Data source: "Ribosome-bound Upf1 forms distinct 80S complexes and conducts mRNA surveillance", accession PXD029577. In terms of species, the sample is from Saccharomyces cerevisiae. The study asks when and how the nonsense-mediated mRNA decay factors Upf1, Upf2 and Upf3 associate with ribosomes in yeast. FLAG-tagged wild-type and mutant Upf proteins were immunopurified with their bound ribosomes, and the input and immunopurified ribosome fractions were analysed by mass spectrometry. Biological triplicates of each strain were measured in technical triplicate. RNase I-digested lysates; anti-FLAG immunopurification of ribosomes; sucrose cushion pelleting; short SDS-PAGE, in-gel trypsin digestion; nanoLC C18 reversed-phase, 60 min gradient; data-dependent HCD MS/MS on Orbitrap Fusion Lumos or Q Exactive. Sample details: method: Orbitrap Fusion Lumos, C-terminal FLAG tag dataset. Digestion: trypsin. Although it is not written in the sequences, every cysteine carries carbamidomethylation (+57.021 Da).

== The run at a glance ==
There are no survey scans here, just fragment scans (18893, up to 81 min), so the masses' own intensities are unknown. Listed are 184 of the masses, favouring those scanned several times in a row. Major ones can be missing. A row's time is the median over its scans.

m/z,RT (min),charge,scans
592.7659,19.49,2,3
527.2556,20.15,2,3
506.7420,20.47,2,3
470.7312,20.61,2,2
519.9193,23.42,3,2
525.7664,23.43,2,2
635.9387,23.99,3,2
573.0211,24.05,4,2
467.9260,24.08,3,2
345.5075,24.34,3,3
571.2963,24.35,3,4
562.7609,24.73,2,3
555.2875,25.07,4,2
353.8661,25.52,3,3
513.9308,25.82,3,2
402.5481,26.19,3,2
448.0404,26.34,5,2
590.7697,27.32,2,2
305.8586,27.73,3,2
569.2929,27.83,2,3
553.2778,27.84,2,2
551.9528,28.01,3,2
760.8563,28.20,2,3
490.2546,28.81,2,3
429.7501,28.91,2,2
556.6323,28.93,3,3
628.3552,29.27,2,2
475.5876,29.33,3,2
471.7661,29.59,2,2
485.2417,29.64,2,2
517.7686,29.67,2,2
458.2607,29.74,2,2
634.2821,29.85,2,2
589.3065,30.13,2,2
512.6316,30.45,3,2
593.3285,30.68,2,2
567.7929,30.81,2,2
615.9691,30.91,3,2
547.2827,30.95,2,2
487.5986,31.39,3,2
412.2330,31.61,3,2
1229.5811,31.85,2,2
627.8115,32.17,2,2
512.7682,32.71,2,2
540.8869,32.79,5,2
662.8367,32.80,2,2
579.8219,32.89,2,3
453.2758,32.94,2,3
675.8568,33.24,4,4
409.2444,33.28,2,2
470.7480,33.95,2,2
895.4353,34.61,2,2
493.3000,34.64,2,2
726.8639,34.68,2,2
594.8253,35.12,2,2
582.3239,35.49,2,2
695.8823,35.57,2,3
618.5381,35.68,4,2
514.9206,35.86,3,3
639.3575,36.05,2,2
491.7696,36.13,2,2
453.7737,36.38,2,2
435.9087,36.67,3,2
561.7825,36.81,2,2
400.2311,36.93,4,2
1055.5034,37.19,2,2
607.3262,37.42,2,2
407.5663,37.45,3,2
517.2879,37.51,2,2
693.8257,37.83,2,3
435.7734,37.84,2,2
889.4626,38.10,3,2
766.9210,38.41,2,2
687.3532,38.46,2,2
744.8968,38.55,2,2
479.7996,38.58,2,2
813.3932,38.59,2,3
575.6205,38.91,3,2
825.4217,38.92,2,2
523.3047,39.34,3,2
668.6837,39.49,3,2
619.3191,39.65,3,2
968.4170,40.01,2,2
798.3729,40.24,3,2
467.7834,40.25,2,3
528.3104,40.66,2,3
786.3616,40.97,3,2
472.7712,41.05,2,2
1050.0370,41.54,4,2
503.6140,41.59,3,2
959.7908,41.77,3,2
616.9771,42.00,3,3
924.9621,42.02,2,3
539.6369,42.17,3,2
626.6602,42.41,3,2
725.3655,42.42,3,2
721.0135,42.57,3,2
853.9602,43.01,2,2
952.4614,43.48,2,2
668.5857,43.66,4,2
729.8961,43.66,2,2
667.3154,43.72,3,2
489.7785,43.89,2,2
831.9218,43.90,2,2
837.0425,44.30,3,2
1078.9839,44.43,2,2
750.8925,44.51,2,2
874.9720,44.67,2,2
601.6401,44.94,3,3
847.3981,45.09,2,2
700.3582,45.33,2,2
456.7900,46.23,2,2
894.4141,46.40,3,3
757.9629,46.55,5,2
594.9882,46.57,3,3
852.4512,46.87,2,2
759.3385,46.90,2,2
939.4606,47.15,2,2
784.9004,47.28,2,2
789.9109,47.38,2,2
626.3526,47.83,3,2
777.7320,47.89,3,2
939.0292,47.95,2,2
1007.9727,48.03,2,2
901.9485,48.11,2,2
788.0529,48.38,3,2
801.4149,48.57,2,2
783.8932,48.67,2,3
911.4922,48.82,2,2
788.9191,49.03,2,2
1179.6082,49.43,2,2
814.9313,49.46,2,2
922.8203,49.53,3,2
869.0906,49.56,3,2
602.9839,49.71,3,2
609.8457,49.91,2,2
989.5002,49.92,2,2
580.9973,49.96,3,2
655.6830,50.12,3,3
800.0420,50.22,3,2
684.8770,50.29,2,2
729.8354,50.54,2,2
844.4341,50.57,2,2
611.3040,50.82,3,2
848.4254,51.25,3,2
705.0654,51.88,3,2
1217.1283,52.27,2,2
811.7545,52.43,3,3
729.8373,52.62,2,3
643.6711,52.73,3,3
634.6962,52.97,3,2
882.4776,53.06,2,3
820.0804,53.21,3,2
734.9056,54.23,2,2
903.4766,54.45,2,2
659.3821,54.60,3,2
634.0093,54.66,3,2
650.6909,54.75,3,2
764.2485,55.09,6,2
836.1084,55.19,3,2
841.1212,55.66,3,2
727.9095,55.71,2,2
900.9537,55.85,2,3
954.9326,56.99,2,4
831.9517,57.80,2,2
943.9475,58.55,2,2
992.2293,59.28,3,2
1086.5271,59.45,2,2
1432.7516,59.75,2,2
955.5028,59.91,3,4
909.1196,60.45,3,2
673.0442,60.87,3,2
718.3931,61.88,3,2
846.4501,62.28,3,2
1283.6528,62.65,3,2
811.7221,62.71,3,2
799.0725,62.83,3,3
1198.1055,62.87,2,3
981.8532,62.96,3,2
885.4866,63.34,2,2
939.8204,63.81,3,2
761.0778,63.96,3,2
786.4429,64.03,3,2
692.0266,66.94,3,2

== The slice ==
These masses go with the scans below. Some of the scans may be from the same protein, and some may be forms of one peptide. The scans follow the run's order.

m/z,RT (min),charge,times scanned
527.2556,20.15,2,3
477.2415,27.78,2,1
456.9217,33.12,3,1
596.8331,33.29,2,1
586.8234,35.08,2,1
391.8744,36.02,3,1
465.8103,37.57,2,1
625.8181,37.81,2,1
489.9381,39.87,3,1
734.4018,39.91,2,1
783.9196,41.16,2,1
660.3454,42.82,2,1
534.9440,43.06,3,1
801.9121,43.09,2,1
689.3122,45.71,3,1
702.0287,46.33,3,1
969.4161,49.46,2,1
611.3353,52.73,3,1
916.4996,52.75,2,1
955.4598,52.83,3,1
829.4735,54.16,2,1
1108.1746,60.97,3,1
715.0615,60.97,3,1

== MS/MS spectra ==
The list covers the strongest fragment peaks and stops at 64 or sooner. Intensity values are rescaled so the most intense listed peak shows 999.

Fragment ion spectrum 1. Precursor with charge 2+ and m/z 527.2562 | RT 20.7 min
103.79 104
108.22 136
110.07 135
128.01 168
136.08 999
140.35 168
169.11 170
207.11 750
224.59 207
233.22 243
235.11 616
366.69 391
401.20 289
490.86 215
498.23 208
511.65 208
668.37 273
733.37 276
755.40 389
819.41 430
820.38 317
Matched peaks: -
Putative peptide: unknown

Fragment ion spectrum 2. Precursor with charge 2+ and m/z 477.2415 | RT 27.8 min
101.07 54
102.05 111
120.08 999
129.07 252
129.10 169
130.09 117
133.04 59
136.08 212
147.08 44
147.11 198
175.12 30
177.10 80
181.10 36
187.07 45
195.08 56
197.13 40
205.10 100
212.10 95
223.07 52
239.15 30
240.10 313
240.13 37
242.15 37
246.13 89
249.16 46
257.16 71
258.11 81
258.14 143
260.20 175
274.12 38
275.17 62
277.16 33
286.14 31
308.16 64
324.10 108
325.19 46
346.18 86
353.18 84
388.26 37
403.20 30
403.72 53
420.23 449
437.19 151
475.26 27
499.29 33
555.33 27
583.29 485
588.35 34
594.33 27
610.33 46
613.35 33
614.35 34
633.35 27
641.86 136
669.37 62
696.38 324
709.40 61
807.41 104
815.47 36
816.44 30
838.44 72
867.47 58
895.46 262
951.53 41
Matched peaks:
147.11	y1
260.20	y2
420.23	y3
583.29	y4
696.38	y5
258.11	b2
129.10	y1-H2O
130.09	y1-NH3
403.20	y3-NH3
807.41	y6-NH3
240.10	b2-H2O
353.18	b3-H2O
102.05	a1
437.19	internal-LYC
101.07	Q immonium
133.04	C(cam) immonium
136.08	Y immonium
Putative peptide: EQLYCLK (prob. 0.99)

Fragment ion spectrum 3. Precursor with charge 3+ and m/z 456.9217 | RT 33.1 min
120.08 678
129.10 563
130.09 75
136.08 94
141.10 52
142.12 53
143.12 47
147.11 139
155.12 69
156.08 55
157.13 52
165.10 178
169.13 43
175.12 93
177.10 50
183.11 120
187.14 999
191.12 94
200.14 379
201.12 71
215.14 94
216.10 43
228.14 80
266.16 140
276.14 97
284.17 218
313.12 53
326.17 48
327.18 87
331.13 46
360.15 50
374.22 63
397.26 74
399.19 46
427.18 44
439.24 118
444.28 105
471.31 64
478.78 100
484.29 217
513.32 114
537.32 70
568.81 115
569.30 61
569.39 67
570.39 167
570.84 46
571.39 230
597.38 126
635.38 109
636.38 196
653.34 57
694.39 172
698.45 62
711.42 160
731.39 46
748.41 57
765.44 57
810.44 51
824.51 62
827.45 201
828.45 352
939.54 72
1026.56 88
Matched peaks:
147.11	y1
284.17	y2
397.26	y3
484.29	y4
597.38	y5
711.42	y6
824.51	y7
939.54	y8
1026.56	y9
215.14	b2
129.10	y1-H2O
130.09	y1-NH3
266.16	y2-H2O
694.39	y6-NH3
568.81	y10-H2O++
569.30	y10-NH3++
326.17	b3-NH3
187.14	a2
313.12	internal-QSD-H2O
331.13	internal-QSD
Putative peptide: TIQSDLNLSLHK (prob. 0.99)

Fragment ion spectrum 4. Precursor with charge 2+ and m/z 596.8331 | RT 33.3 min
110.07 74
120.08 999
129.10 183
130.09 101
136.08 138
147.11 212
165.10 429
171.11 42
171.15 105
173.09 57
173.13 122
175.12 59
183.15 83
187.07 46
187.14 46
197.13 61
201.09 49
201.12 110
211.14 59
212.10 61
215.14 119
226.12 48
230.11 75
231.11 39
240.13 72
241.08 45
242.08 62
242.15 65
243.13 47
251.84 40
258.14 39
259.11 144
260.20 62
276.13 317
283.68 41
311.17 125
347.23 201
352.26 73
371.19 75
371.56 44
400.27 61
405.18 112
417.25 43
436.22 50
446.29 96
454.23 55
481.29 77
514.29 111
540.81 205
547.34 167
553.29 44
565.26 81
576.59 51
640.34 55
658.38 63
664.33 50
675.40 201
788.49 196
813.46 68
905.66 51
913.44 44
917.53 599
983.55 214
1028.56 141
Matched peaks:
147.11	y1
260.20	y2
347.23	y3
446.29	y4
547.34	y5
675.40	y6
788.49	y7
917.53	y8
276.13	b2
405.18	b3
129.10	y1-H2O
130.09	y1-NH3
658.38	y6-NH3
514.29	y9-H2O++
259.11	b2-NH3
173.13	internal-TV-CO
201.12	internal-TV
212.10	internal-QT-H2O
215.14	internal-EL-CO
230.11	internal-QT
242.15	internal-LQ
243.13	internal-EL
371.19	internal-QEL
120.08	F immonium
Putative peptide: FQELQTVSIK (prob. 0.99)

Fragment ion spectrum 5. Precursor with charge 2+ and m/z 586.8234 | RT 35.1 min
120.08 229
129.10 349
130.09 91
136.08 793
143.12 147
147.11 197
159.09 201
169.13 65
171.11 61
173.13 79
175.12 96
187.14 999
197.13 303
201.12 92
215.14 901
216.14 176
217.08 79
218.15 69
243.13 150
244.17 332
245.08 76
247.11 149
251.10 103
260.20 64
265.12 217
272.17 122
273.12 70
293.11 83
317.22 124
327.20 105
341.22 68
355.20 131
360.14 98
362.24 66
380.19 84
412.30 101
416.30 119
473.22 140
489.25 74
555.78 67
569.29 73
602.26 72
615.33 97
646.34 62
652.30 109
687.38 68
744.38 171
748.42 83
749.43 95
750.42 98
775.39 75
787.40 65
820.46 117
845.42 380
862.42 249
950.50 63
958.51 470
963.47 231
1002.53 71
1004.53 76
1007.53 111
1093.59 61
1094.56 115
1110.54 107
Matched peaks:
147.11	y1
244.17	y2
615.33	y5
744.38	y6
845.42	y7
958.51	y8
215.14	b2
129.10	y1-H2O
130.09	y1-NH3
355.20	y3-H2O
197.13	b2-H2O
187.14	a2
360.14	internal-TEE
473.22	internal-LTEE
Putative peptide: TLLTEEIEPK (prob. 0.99)
Likely also present: EIEDYFTSDEDIRK/3 at m/z 587.27, with b2 243.13, y3 416.30, y6 775.39, y7 862.42, y8 963.47, y9 1110.54

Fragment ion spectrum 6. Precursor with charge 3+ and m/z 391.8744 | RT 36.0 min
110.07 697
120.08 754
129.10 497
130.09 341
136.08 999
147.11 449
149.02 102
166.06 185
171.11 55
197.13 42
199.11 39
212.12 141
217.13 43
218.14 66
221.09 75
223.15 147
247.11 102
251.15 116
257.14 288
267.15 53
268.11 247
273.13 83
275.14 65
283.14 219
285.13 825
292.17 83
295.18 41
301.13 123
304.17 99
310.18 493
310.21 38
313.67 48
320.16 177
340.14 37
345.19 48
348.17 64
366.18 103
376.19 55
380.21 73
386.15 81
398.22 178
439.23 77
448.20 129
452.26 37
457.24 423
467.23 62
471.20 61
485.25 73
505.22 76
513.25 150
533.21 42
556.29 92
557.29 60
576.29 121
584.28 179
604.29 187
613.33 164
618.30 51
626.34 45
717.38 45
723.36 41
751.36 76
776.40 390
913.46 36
Matched peaks:
147.11	y1
310.18	y2
613.33	y5
776.40	y6
913.46	y7
398.22	b3
618.30	b5
717.38	b6
129.10	y1-H2O
130.09	y1-NH3
292.17	y2-H2O
439.23	y3-H2O
380.21	b3-H2O
221.09	internal-YG
257.14	internal-FH-CO
273.13	internal-HY-CO
285.13	internal-FH
301.13	internal-HY
304.17	internal-GVF
320.16	internal-YGV
448.20	internal-FHY
467.23	internal-YGVF
505.22	internal-FHYG
110.07	H immonium
120.08	F immonium
136.08	Y immonium
Putative peptide: LFHYGVFYK (prob. 0.99)

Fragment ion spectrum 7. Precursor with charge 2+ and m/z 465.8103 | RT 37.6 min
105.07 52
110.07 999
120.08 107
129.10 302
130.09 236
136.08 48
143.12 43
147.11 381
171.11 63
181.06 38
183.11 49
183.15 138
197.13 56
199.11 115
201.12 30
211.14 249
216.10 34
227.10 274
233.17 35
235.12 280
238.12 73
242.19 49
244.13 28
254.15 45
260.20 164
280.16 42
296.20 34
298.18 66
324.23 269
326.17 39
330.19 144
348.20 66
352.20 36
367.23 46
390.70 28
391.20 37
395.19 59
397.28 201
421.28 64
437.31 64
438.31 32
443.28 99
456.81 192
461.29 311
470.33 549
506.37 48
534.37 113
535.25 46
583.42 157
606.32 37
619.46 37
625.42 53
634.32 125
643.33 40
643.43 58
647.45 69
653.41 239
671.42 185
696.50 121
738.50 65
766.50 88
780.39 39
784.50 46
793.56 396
Matched peaks:
147.11	y1
260.20	y2
470.33	y4
583.42	y5
696.50	y6
793.56	y7
397.28	y7++
235.12	b2
348.20	b3
461.29	b4
671.42	b6
784.50	b7
129.10	y1-H2O
130.09	y1-NH3
242.19	y2-H2O
330.19	b3-H2O
443.28	b4-H2O
653.41	b6-H2O
766.50	b7-H2O
643.43	a6
456.81	precursor-H2O++
183.15	internal-PL-CO
211.14	internal-PL
324.23	internal-PLL
421.28	internal-PLLP
437.31	internal-LLPL
534.37	internal-PLLPL
647.45	internal-PLLPLL
110.07	H immonium
Putative peptide: HPLLPLLK (prob. 0.99)

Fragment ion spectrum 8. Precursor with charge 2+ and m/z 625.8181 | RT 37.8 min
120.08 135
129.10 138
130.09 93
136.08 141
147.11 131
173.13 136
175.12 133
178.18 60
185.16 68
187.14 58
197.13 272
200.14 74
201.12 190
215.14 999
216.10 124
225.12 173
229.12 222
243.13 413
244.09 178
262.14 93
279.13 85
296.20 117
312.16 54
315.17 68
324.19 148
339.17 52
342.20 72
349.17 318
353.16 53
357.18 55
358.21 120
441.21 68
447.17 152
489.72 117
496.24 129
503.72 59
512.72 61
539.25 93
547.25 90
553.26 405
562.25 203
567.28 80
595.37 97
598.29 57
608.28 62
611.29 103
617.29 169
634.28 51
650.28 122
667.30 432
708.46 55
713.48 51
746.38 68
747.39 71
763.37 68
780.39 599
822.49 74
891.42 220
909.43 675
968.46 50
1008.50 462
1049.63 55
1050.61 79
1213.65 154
Matched peaks:
147.11	y1
262.14	y2
349.17	y3
496.24	y4
553.26	y5
667.30	y6
780.39	y7
909.43	y8
1008.50	y9
243.13	b2
342.20	b3
129.10	y1-H2O
130.09	y1-NH3
650.28	y6-NH3
763.37	y7-NH3
891.42	y8-H2O
225.12	b2-H2O
324.19	b3-H2O
215.14	a2
229.12	internal-VE
339.17	internal-ELN-H2O
357.18	internal-ELN
120.08	F immonium
Putative peptide: ELVELNGFSDK (prob. 0.99)
Likely also present: SINLNLHLVAR/2 at m/z 625.37, with y1 175.12, b2 201.12, b3 315.17, y5 595.37, y6 708.46, y7 822.49

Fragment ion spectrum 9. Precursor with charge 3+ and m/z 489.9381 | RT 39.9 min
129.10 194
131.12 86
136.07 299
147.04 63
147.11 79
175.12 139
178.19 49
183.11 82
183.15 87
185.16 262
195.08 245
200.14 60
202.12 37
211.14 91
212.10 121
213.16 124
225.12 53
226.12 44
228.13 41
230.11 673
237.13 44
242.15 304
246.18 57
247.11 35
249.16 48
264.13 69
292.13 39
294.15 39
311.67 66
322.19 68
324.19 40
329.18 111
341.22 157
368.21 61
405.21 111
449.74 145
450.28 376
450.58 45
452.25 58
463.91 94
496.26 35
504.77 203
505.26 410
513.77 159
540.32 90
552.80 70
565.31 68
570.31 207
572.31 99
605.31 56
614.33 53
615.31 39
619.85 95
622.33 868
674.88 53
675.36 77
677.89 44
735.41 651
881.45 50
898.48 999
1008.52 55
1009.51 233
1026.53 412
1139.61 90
Matched peaks:
175.12	y1
322.19	y2
450.28	y3
565.31	y4
622.33	y5
311.67	y5++
735.41	y6
368.21	y6++
898.48	y7
449.74	y7++
1026.53	y8
513.77	y8++
1139.61	y9
570.31	y9++
619.85	y10++
230.11	b2
329.18	b3
881.45	y7-NH3
1008.52	y8-H2O
1009.51	y8-NH3
504.77	y8-H2O++
505.26	y8-NH3++
674.88	y11-H2O++
675.36	y11-NH3++
212.10	b2-H2O
202.12	a2
185.16	internal-VL-CO
200.14	internal-QV-CO
213.16	internal-VL
228.13	internal-QV
242.15	internal-LQ
264.13	internal-QY-CO
292.13	internal-QY
341.22	internal-QVL
405.21	internal-LQY
136.07	Y immonium
Putative peptide: TQVLQYLGDKFR (prob. 0.99)

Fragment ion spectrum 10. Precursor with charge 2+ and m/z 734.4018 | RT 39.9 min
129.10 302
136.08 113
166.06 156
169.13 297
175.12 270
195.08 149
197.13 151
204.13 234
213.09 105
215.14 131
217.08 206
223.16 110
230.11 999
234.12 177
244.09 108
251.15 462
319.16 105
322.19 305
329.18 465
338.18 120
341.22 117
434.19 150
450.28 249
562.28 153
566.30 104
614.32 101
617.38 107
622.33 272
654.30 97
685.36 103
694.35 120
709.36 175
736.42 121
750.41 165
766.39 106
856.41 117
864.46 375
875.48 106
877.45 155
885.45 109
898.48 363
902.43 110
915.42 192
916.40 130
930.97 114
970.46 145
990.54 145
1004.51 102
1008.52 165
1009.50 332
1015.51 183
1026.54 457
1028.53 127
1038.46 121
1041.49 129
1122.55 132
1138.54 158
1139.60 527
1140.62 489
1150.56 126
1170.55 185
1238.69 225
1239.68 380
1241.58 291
The same neutral mass as scan 9, at another charge and at about the same time. Shared peaks include scan 9's b2, b3, y1, y2, y3, y5, y7 and y8.
Matched peaks:
175.12	y1
322.19	y2
450.28	y3
622.33	y5
898.48	y7
1026.54	y8
1238.69	y10
230.11	b2
329.18	b3
1008.52	y8-H2O
1009.50	y8-NH3
213.09	b2-NH3
341.22	internal-QVL
136.08	Y immonium
Putative peptide: TQVLQYLGDKFR (prob. 0.99)

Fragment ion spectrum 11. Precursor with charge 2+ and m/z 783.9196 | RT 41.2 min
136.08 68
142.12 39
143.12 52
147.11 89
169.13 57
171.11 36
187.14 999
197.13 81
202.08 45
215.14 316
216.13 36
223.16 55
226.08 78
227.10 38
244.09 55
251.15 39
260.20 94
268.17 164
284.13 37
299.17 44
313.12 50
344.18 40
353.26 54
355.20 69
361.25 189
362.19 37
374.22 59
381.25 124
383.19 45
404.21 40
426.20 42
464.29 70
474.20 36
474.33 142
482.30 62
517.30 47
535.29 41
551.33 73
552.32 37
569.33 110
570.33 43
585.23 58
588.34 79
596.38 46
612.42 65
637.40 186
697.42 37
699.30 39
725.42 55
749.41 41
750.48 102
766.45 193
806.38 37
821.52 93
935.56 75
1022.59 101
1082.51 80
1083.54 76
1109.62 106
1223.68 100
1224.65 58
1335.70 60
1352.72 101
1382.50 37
Matched peaks:
147.11	y1
260.20	y2
361.25	y3
474.33	y4
637.40	y5
750.48	y6
821.52	y7
935.56	y8
1022.59	y9
1109.62	y10
1223.68	y11
1352.72	y12
215.14	b2
344.18	b3
197.13	b2-H2O
187.14	a2
202.08	internal-NS
226.08	internal-EN-H2O
244.09	internal-EN
299.17	internal-NAL
136.08	Y immonium
Putative peptide: TLENSSNALYLTLK (prob. 0.99)

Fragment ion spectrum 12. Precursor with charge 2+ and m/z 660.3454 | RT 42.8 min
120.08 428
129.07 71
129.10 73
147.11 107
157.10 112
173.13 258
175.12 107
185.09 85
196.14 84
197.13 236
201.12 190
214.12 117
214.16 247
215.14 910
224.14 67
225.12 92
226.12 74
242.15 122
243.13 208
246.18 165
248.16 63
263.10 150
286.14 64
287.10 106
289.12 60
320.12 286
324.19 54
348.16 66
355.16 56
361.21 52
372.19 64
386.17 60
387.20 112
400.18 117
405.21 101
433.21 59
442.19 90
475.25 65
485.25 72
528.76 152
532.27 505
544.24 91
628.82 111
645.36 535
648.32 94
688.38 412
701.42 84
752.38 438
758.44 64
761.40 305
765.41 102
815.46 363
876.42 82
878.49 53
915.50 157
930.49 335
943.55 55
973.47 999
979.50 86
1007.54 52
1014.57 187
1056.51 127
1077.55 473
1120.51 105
Matched peaks:
147.11	y1
246.18	y2
361.21	y3
475.25	y4
532.27	y5
645.36	y6
758.44	y7
815.46	y8
930.49	y9
1077.55	y10
243.13	b2
129.10	y1-H2O
225.12	b2-H2O
372.19	b3-H2O
544.24	b5-H2O
1056.51	b10-H2O
215.14	a2
263.10	internal-FD
286.14	internal-DGI
287.10	internal-GND
320.12	internal-FDG
386.17	internal-GNDV
400.18	internal-IGND
433.21	internal-IFDG
120.08	F immonium
Putative peptide: EIFDGIIGNDVK (prob. 0.99)

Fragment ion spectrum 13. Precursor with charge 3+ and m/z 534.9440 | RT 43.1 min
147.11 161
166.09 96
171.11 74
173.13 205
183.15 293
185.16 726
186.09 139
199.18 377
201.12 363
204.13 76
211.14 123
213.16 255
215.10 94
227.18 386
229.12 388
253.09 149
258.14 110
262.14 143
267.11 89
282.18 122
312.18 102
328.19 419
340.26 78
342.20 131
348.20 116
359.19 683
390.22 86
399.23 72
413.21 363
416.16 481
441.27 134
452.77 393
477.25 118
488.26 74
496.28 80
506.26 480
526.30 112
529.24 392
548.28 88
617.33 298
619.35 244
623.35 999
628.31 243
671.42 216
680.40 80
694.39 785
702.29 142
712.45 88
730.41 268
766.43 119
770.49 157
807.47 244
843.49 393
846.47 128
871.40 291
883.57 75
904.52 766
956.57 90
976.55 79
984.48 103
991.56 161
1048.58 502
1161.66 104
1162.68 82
Matched peaks:
147.11	y1
262.14	y2
359.19	y3
506.26	y4
619.35	y5
846.47	y8
488.26	y9++
253.09	b2
416.16	b3
529.24	b4
628.31	b5
871.40	b8
984.48	b9
342.20	internal-LVE
399.23	internal-LVEG
Putative peptide: DHYLVEGGLIFPDK (prob. 0.99)

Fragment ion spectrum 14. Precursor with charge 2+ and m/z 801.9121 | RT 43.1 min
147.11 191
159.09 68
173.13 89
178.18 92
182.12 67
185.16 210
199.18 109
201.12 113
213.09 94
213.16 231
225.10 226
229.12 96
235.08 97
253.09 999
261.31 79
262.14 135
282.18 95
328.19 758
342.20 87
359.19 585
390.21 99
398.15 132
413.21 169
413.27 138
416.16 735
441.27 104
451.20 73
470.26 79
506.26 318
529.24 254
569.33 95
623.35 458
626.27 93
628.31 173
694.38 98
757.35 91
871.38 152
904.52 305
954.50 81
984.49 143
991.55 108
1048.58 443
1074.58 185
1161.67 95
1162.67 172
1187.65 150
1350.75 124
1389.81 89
The same neutral mass as scan 13, at another charge and at about the same time. Shared peaks include that scan's b4, b5, b8, b9, y1, y2, y3 and y4.
Matched peaks:
147.11	y1
262.14	y2
359.19	y3
506.26	y4
1074.58	y10
1350.75	y12
253.09	b2
416.16	b3
529.24	b4
628.31	b5
757.35	b6
871.38	b8
984.49	b9
235.08	b2-H2O
398.15	b3-H2O
225.10	a2
185.16	internal-LV-CO
201.12	internal-VE-CO
213.16	internal-LV
229.12	internal-VE
342.20	internal-LVE
Putative peptide: DHYLVEGGLIFPDK (prob. 0.99)

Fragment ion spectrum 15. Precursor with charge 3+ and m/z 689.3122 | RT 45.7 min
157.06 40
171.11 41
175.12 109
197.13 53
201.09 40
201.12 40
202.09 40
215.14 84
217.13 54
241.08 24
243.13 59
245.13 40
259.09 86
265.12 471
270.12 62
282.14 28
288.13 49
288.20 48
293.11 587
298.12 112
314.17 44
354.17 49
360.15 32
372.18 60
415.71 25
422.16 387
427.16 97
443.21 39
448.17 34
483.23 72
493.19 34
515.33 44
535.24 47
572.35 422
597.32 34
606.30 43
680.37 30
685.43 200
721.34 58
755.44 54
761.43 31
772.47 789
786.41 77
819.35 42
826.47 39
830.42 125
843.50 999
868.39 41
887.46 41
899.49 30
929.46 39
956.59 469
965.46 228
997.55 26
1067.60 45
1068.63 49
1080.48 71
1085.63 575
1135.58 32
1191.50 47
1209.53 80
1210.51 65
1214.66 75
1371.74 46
Matched peaks:
606.30	y5
721.34	y6
868.39	y7
965.46	y8
483.23	y8++
1080.48	y9
1209.53	y10
1191.50	y10-H2O
298.12	b2-H2O
427.16	b3-H2O
288.13	a2
Putative peptide: EWEVAEIEDPFDSDEKK (prob. 0.90)

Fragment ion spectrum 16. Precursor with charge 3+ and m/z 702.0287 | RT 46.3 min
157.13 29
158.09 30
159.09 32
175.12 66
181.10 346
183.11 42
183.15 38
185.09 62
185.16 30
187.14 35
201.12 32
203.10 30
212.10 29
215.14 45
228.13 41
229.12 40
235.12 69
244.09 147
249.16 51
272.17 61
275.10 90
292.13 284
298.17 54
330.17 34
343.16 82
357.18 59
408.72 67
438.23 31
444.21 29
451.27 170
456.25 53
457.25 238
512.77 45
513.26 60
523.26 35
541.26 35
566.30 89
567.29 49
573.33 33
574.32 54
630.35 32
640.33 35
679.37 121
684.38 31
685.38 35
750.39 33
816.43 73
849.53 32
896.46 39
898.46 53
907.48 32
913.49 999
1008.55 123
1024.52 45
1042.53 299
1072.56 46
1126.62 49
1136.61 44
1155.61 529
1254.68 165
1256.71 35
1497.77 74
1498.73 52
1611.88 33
Matched peaks:
175.12	y1
451.27	y3
566.30	y4
679.37	y5
816.43	y6
408.72	y6++
913.49	y7
457.25	y7++
1042.53	y8
1155.61	y9
1254.68	y10
1497.77	y12
292.13	b2
158.09	y1-NH3
896.46	y7-NH3
1024.52	y8-H2O
512.77	y8-H2O++
513.26	y8-NH3++
898.46	y15-NH3++
275.10	b2-NH3
185.09	internal-TT-H2O
187.14	internal-TL-CO
201.12	internal-LD-CO
203.10	internal-TT
215.14	internal-TL
228.13	internal-QV
229.12	internal-LD
235.12	internal-PH
244.09	internal-DQ
330.17	internal-TLD
343.16	internal-DQV
357.18	internal-LDQ
Putative peptide: YQTTLDQVLEPHIDYLR (prob. 0.99)

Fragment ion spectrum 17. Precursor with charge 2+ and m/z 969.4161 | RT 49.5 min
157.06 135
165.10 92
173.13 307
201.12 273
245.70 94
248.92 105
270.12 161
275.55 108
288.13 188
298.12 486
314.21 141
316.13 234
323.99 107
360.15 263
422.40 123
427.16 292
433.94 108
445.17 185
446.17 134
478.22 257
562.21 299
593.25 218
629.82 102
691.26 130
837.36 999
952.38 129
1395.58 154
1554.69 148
Compared with scan 15, the neutral mass is about 128.10 Da lighter. Shifted by that mass: that scan's y5 to 478.22 (y4 here), y6 to 593.25 (y5 here), y8 to 837.36 (y7 here), y9 to 952.38 (y8 here).
Matched peaks:
478.22	y4
593.25	y5
837.36	y7
952.38	y8
316.13	b2
445.17	b3
298.12	b2-H2O
427.16	b3-H2O
288.13	a2
360.15	internal-DPF
562.21	internal-PFDSD
691.26	internal-PFDSDE
Putative peptide: EWEVAEIEDPFDSDEK (prob. 0.90)

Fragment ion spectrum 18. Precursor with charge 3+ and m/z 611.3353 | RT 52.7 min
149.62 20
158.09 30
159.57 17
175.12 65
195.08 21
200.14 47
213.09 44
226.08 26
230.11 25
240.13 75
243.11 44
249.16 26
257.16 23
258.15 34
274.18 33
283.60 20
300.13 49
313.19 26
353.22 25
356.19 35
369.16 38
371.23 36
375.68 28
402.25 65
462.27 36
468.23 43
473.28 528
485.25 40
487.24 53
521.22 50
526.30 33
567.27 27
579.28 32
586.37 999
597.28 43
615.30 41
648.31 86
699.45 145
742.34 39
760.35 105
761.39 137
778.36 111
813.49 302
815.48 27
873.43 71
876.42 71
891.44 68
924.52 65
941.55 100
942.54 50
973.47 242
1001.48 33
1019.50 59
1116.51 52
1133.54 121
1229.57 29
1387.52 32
Matched peaks:
175.12	y1
274.18	y2
402.25	y3
473.28	y4
586.37	y5
699.45	y6
813.49	y7
941.55	y8
258.15	b2
371.23	b3
615.30	b5
778.36	b6
891.44	b7
1019.50	b8
1133.54	b9
567.27	b9++
158.09	y1-NH3
257.16	y2-NH3
924.52	y8-NH3
240.13	b2-H2O
353.22	b3-H2O
597.28	b5-H2O
760.35	b6-H2O
873.43	b7-H2O
1116.51	b9-NH3
243.11	internal-QN
313.19	internal-IAQ
356.19	internal-LQN
521.22	internal-IDEY
Putative peptide: EKIDEYLQNIIAQVR (prob. 0.99)

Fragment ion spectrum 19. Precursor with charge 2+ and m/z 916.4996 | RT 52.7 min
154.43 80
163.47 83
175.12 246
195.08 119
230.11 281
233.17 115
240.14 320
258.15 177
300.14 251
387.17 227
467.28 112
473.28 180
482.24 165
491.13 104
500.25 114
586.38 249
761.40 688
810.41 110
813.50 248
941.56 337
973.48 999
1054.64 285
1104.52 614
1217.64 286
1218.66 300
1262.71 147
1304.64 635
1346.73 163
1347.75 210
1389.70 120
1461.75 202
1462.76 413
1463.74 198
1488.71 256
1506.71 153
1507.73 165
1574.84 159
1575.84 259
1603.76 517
The same neutral mass as scan 18, in a different charge state and at about the same time. Shared peaks include that scan's b2, y1, y4, y5, y7 and y8.
Matched peaks:
175.12	y1
473.28	y4
586.38	y5
813.50	y7
941.56	y8
1054.64	y9
1346.73	y11
1461.75	y12
1574.84	y13
258.15	b2
240.14	b2-H2O
1347.75	y11 iso1
1575.84	y13 iso1
Putative peptide: EKIDEYLQNIIAQVR (prob. 0.99)

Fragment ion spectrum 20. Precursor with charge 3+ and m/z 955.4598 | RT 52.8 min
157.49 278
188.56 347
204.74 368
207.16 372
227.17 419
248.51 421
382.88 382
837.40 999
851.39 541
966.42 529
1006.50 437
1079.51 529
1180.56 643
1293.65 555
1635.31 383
Matched peaks:
1180.56	y10
1079.51	b20++
Putative peptide: VKYLDTTSSM[Oxidation]TGSLSPCAELFIDGQK (prob. 0.60)

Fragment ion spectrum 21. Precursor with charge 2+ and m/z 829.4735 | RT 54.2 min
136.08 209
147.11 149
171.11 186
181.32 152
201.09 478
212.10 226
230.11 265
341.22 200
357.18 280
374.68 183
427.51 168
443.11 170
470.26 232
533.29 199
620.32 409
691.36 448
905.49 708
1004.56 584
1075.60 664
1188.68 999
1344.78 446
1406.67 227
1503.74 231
Matched peaks:
147.11	y1
533.29	y5
620.32	y6
691.36	y7
905.49	y9
1004.56	y10
1075.60	y11
1188.68	y12
1344.78	y14
201.09	b2
470.26	b5
171.11	internal-IG
212.10	internal-ASA-H2O
230.11	internal-ASA
Putative peptide: EAIGVLAVTIASADSLK (prob. 0.99)

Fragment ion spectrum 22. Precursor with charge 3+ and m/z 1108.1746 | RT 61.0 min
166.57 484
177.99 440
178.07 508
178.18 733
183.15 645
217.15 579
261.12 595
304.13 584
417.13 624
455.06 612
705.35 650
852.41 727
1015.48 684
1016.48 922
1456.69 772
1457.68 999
Matched peaks:
705.35	y6
852.41	y7
1015.48	y8
1456.69	y12
1016.48	b9
417.13	internal-DEDG
1457.68	y12 iso1
Putative peptide: LDEDGLPYIGTYVEEGDPICAYFDDTLNK (prob. 0.60)

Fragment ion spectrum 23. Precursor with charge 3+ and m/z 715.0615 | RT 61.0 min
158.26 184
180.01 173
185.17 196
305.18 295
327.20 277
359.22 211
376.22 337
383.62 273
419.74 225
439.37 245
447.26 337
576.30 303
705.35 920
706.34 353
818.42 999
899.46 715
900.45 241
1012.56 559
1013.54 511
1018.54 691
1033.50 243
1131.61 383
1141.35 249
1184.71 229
Matched peaks:
305.18	y3
376.22	y4
447.26	y5
576.30	y6
705.35	y7
818.42	y8
1018.54	y10
327.20	b3
899.46	b8
185.17	a2
Putative peptide: VLNMKPSEILSLIEEAAGTK (prob. 0.99)

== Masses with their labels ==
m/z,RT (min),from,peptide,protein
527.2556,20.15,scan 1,unknown,-
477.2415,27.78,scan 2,EQLYCLK,ERG25
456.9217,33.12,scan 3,TIQSDLNLSLHK,SMC2
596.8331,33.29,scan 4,FQELQTVSIK,RPA135
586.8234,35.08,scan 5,TLLTEEIEPK,SMC2
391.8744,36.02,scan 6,LFHYGVFYK,ERG25
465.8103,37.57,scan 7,HPLLPLLK,MRPL11
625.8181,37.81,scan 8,ELVELNGFSDK,HMT1
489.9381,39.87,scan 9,TQVLQYLGDKFR,RPA135
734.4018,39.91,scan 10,TQVLQYLGDKFR,RPA135
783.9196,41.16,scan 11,TLENSSNALYLTLK,MRPL11
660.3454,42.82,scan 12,EIFDGIIGNDVK,RPA135
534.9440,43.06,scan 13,DHYLVEGGLIFPDK,HMT1
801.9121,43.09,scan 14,DHYLVEGGLIFPDK,HMT1
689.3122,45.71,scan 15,EWEVAEIEDPFDSDEKK,TCB3
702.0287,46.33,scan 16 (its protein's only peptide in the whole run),YQTTLDQVLEPHIDYLR,MTF2 (rests on one peptide)
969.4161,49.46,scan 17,EWEVAEIEDPFDSDEK,TCB3
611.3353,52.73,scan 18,EKIDEYLQNIIAQVR,RPA135
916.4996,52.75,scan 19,EKIDEYLQNIIAQVR,RPA135
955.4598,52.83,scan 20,VKYLDTTSSM[Oxidation]TGSLSPCAELFIDGQK (uncertain),"TCB3, if the peptide is right"
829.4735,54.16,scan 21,EAIGVLAVTIASADSLK,TCB3
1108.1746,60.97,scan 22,LDEDGLPYIGTYVEEGDPICAYFDDTLNK (uncertain),"RPA135, if the peptide is right"
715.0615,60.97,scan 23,VLNMKPSEILSLIEEAAGTK,SMC2

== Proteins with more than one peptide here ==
- Scans 2 and 6: 2 peptides of C-4 methylsterol oxidase ERG25 (ERG25, P53045). These scans cover residues 97-103 and 162-170 of its 309 residues.
- Scans 3, 5 and 23: 3 peptides of Structural maintenance of chromosomes protein 2 (SMC2, P38989). These scans cover residues 153-172, 197-206 and 716-727 of its 1170 residues.
- Scans 4, 9, 10, 12, 18 and 19: 4 peptides of DNA-directed RNA polymerase I subunit RPA135 (RPA135, P22138). These scans cover residues 287-298, 324-335, 415-429 and 895-904 of its 1203 residues. Scan 22 may belong here too.
- Scans 7 and 11: 2 peptides of Large ribosomal subunit protein uL10m (MRPL11, P36521). These scans cover residues 127-134 and 212-225 of its 249 residues.
- Scans 8, 13 and 14: 2 peptides of Protein arginine N-methyltransferase 1 (HMT1, P38074). These scans cover residues 98-108 and 152-165 of its 348 residues.
- Scans 15, 17 and 21: 3 peptides of Tricalbin-3 (TCB3, Q03640). These scans cover residues 488-504 and 975-991 of its 1545 residues. Scan 20 may belong here too.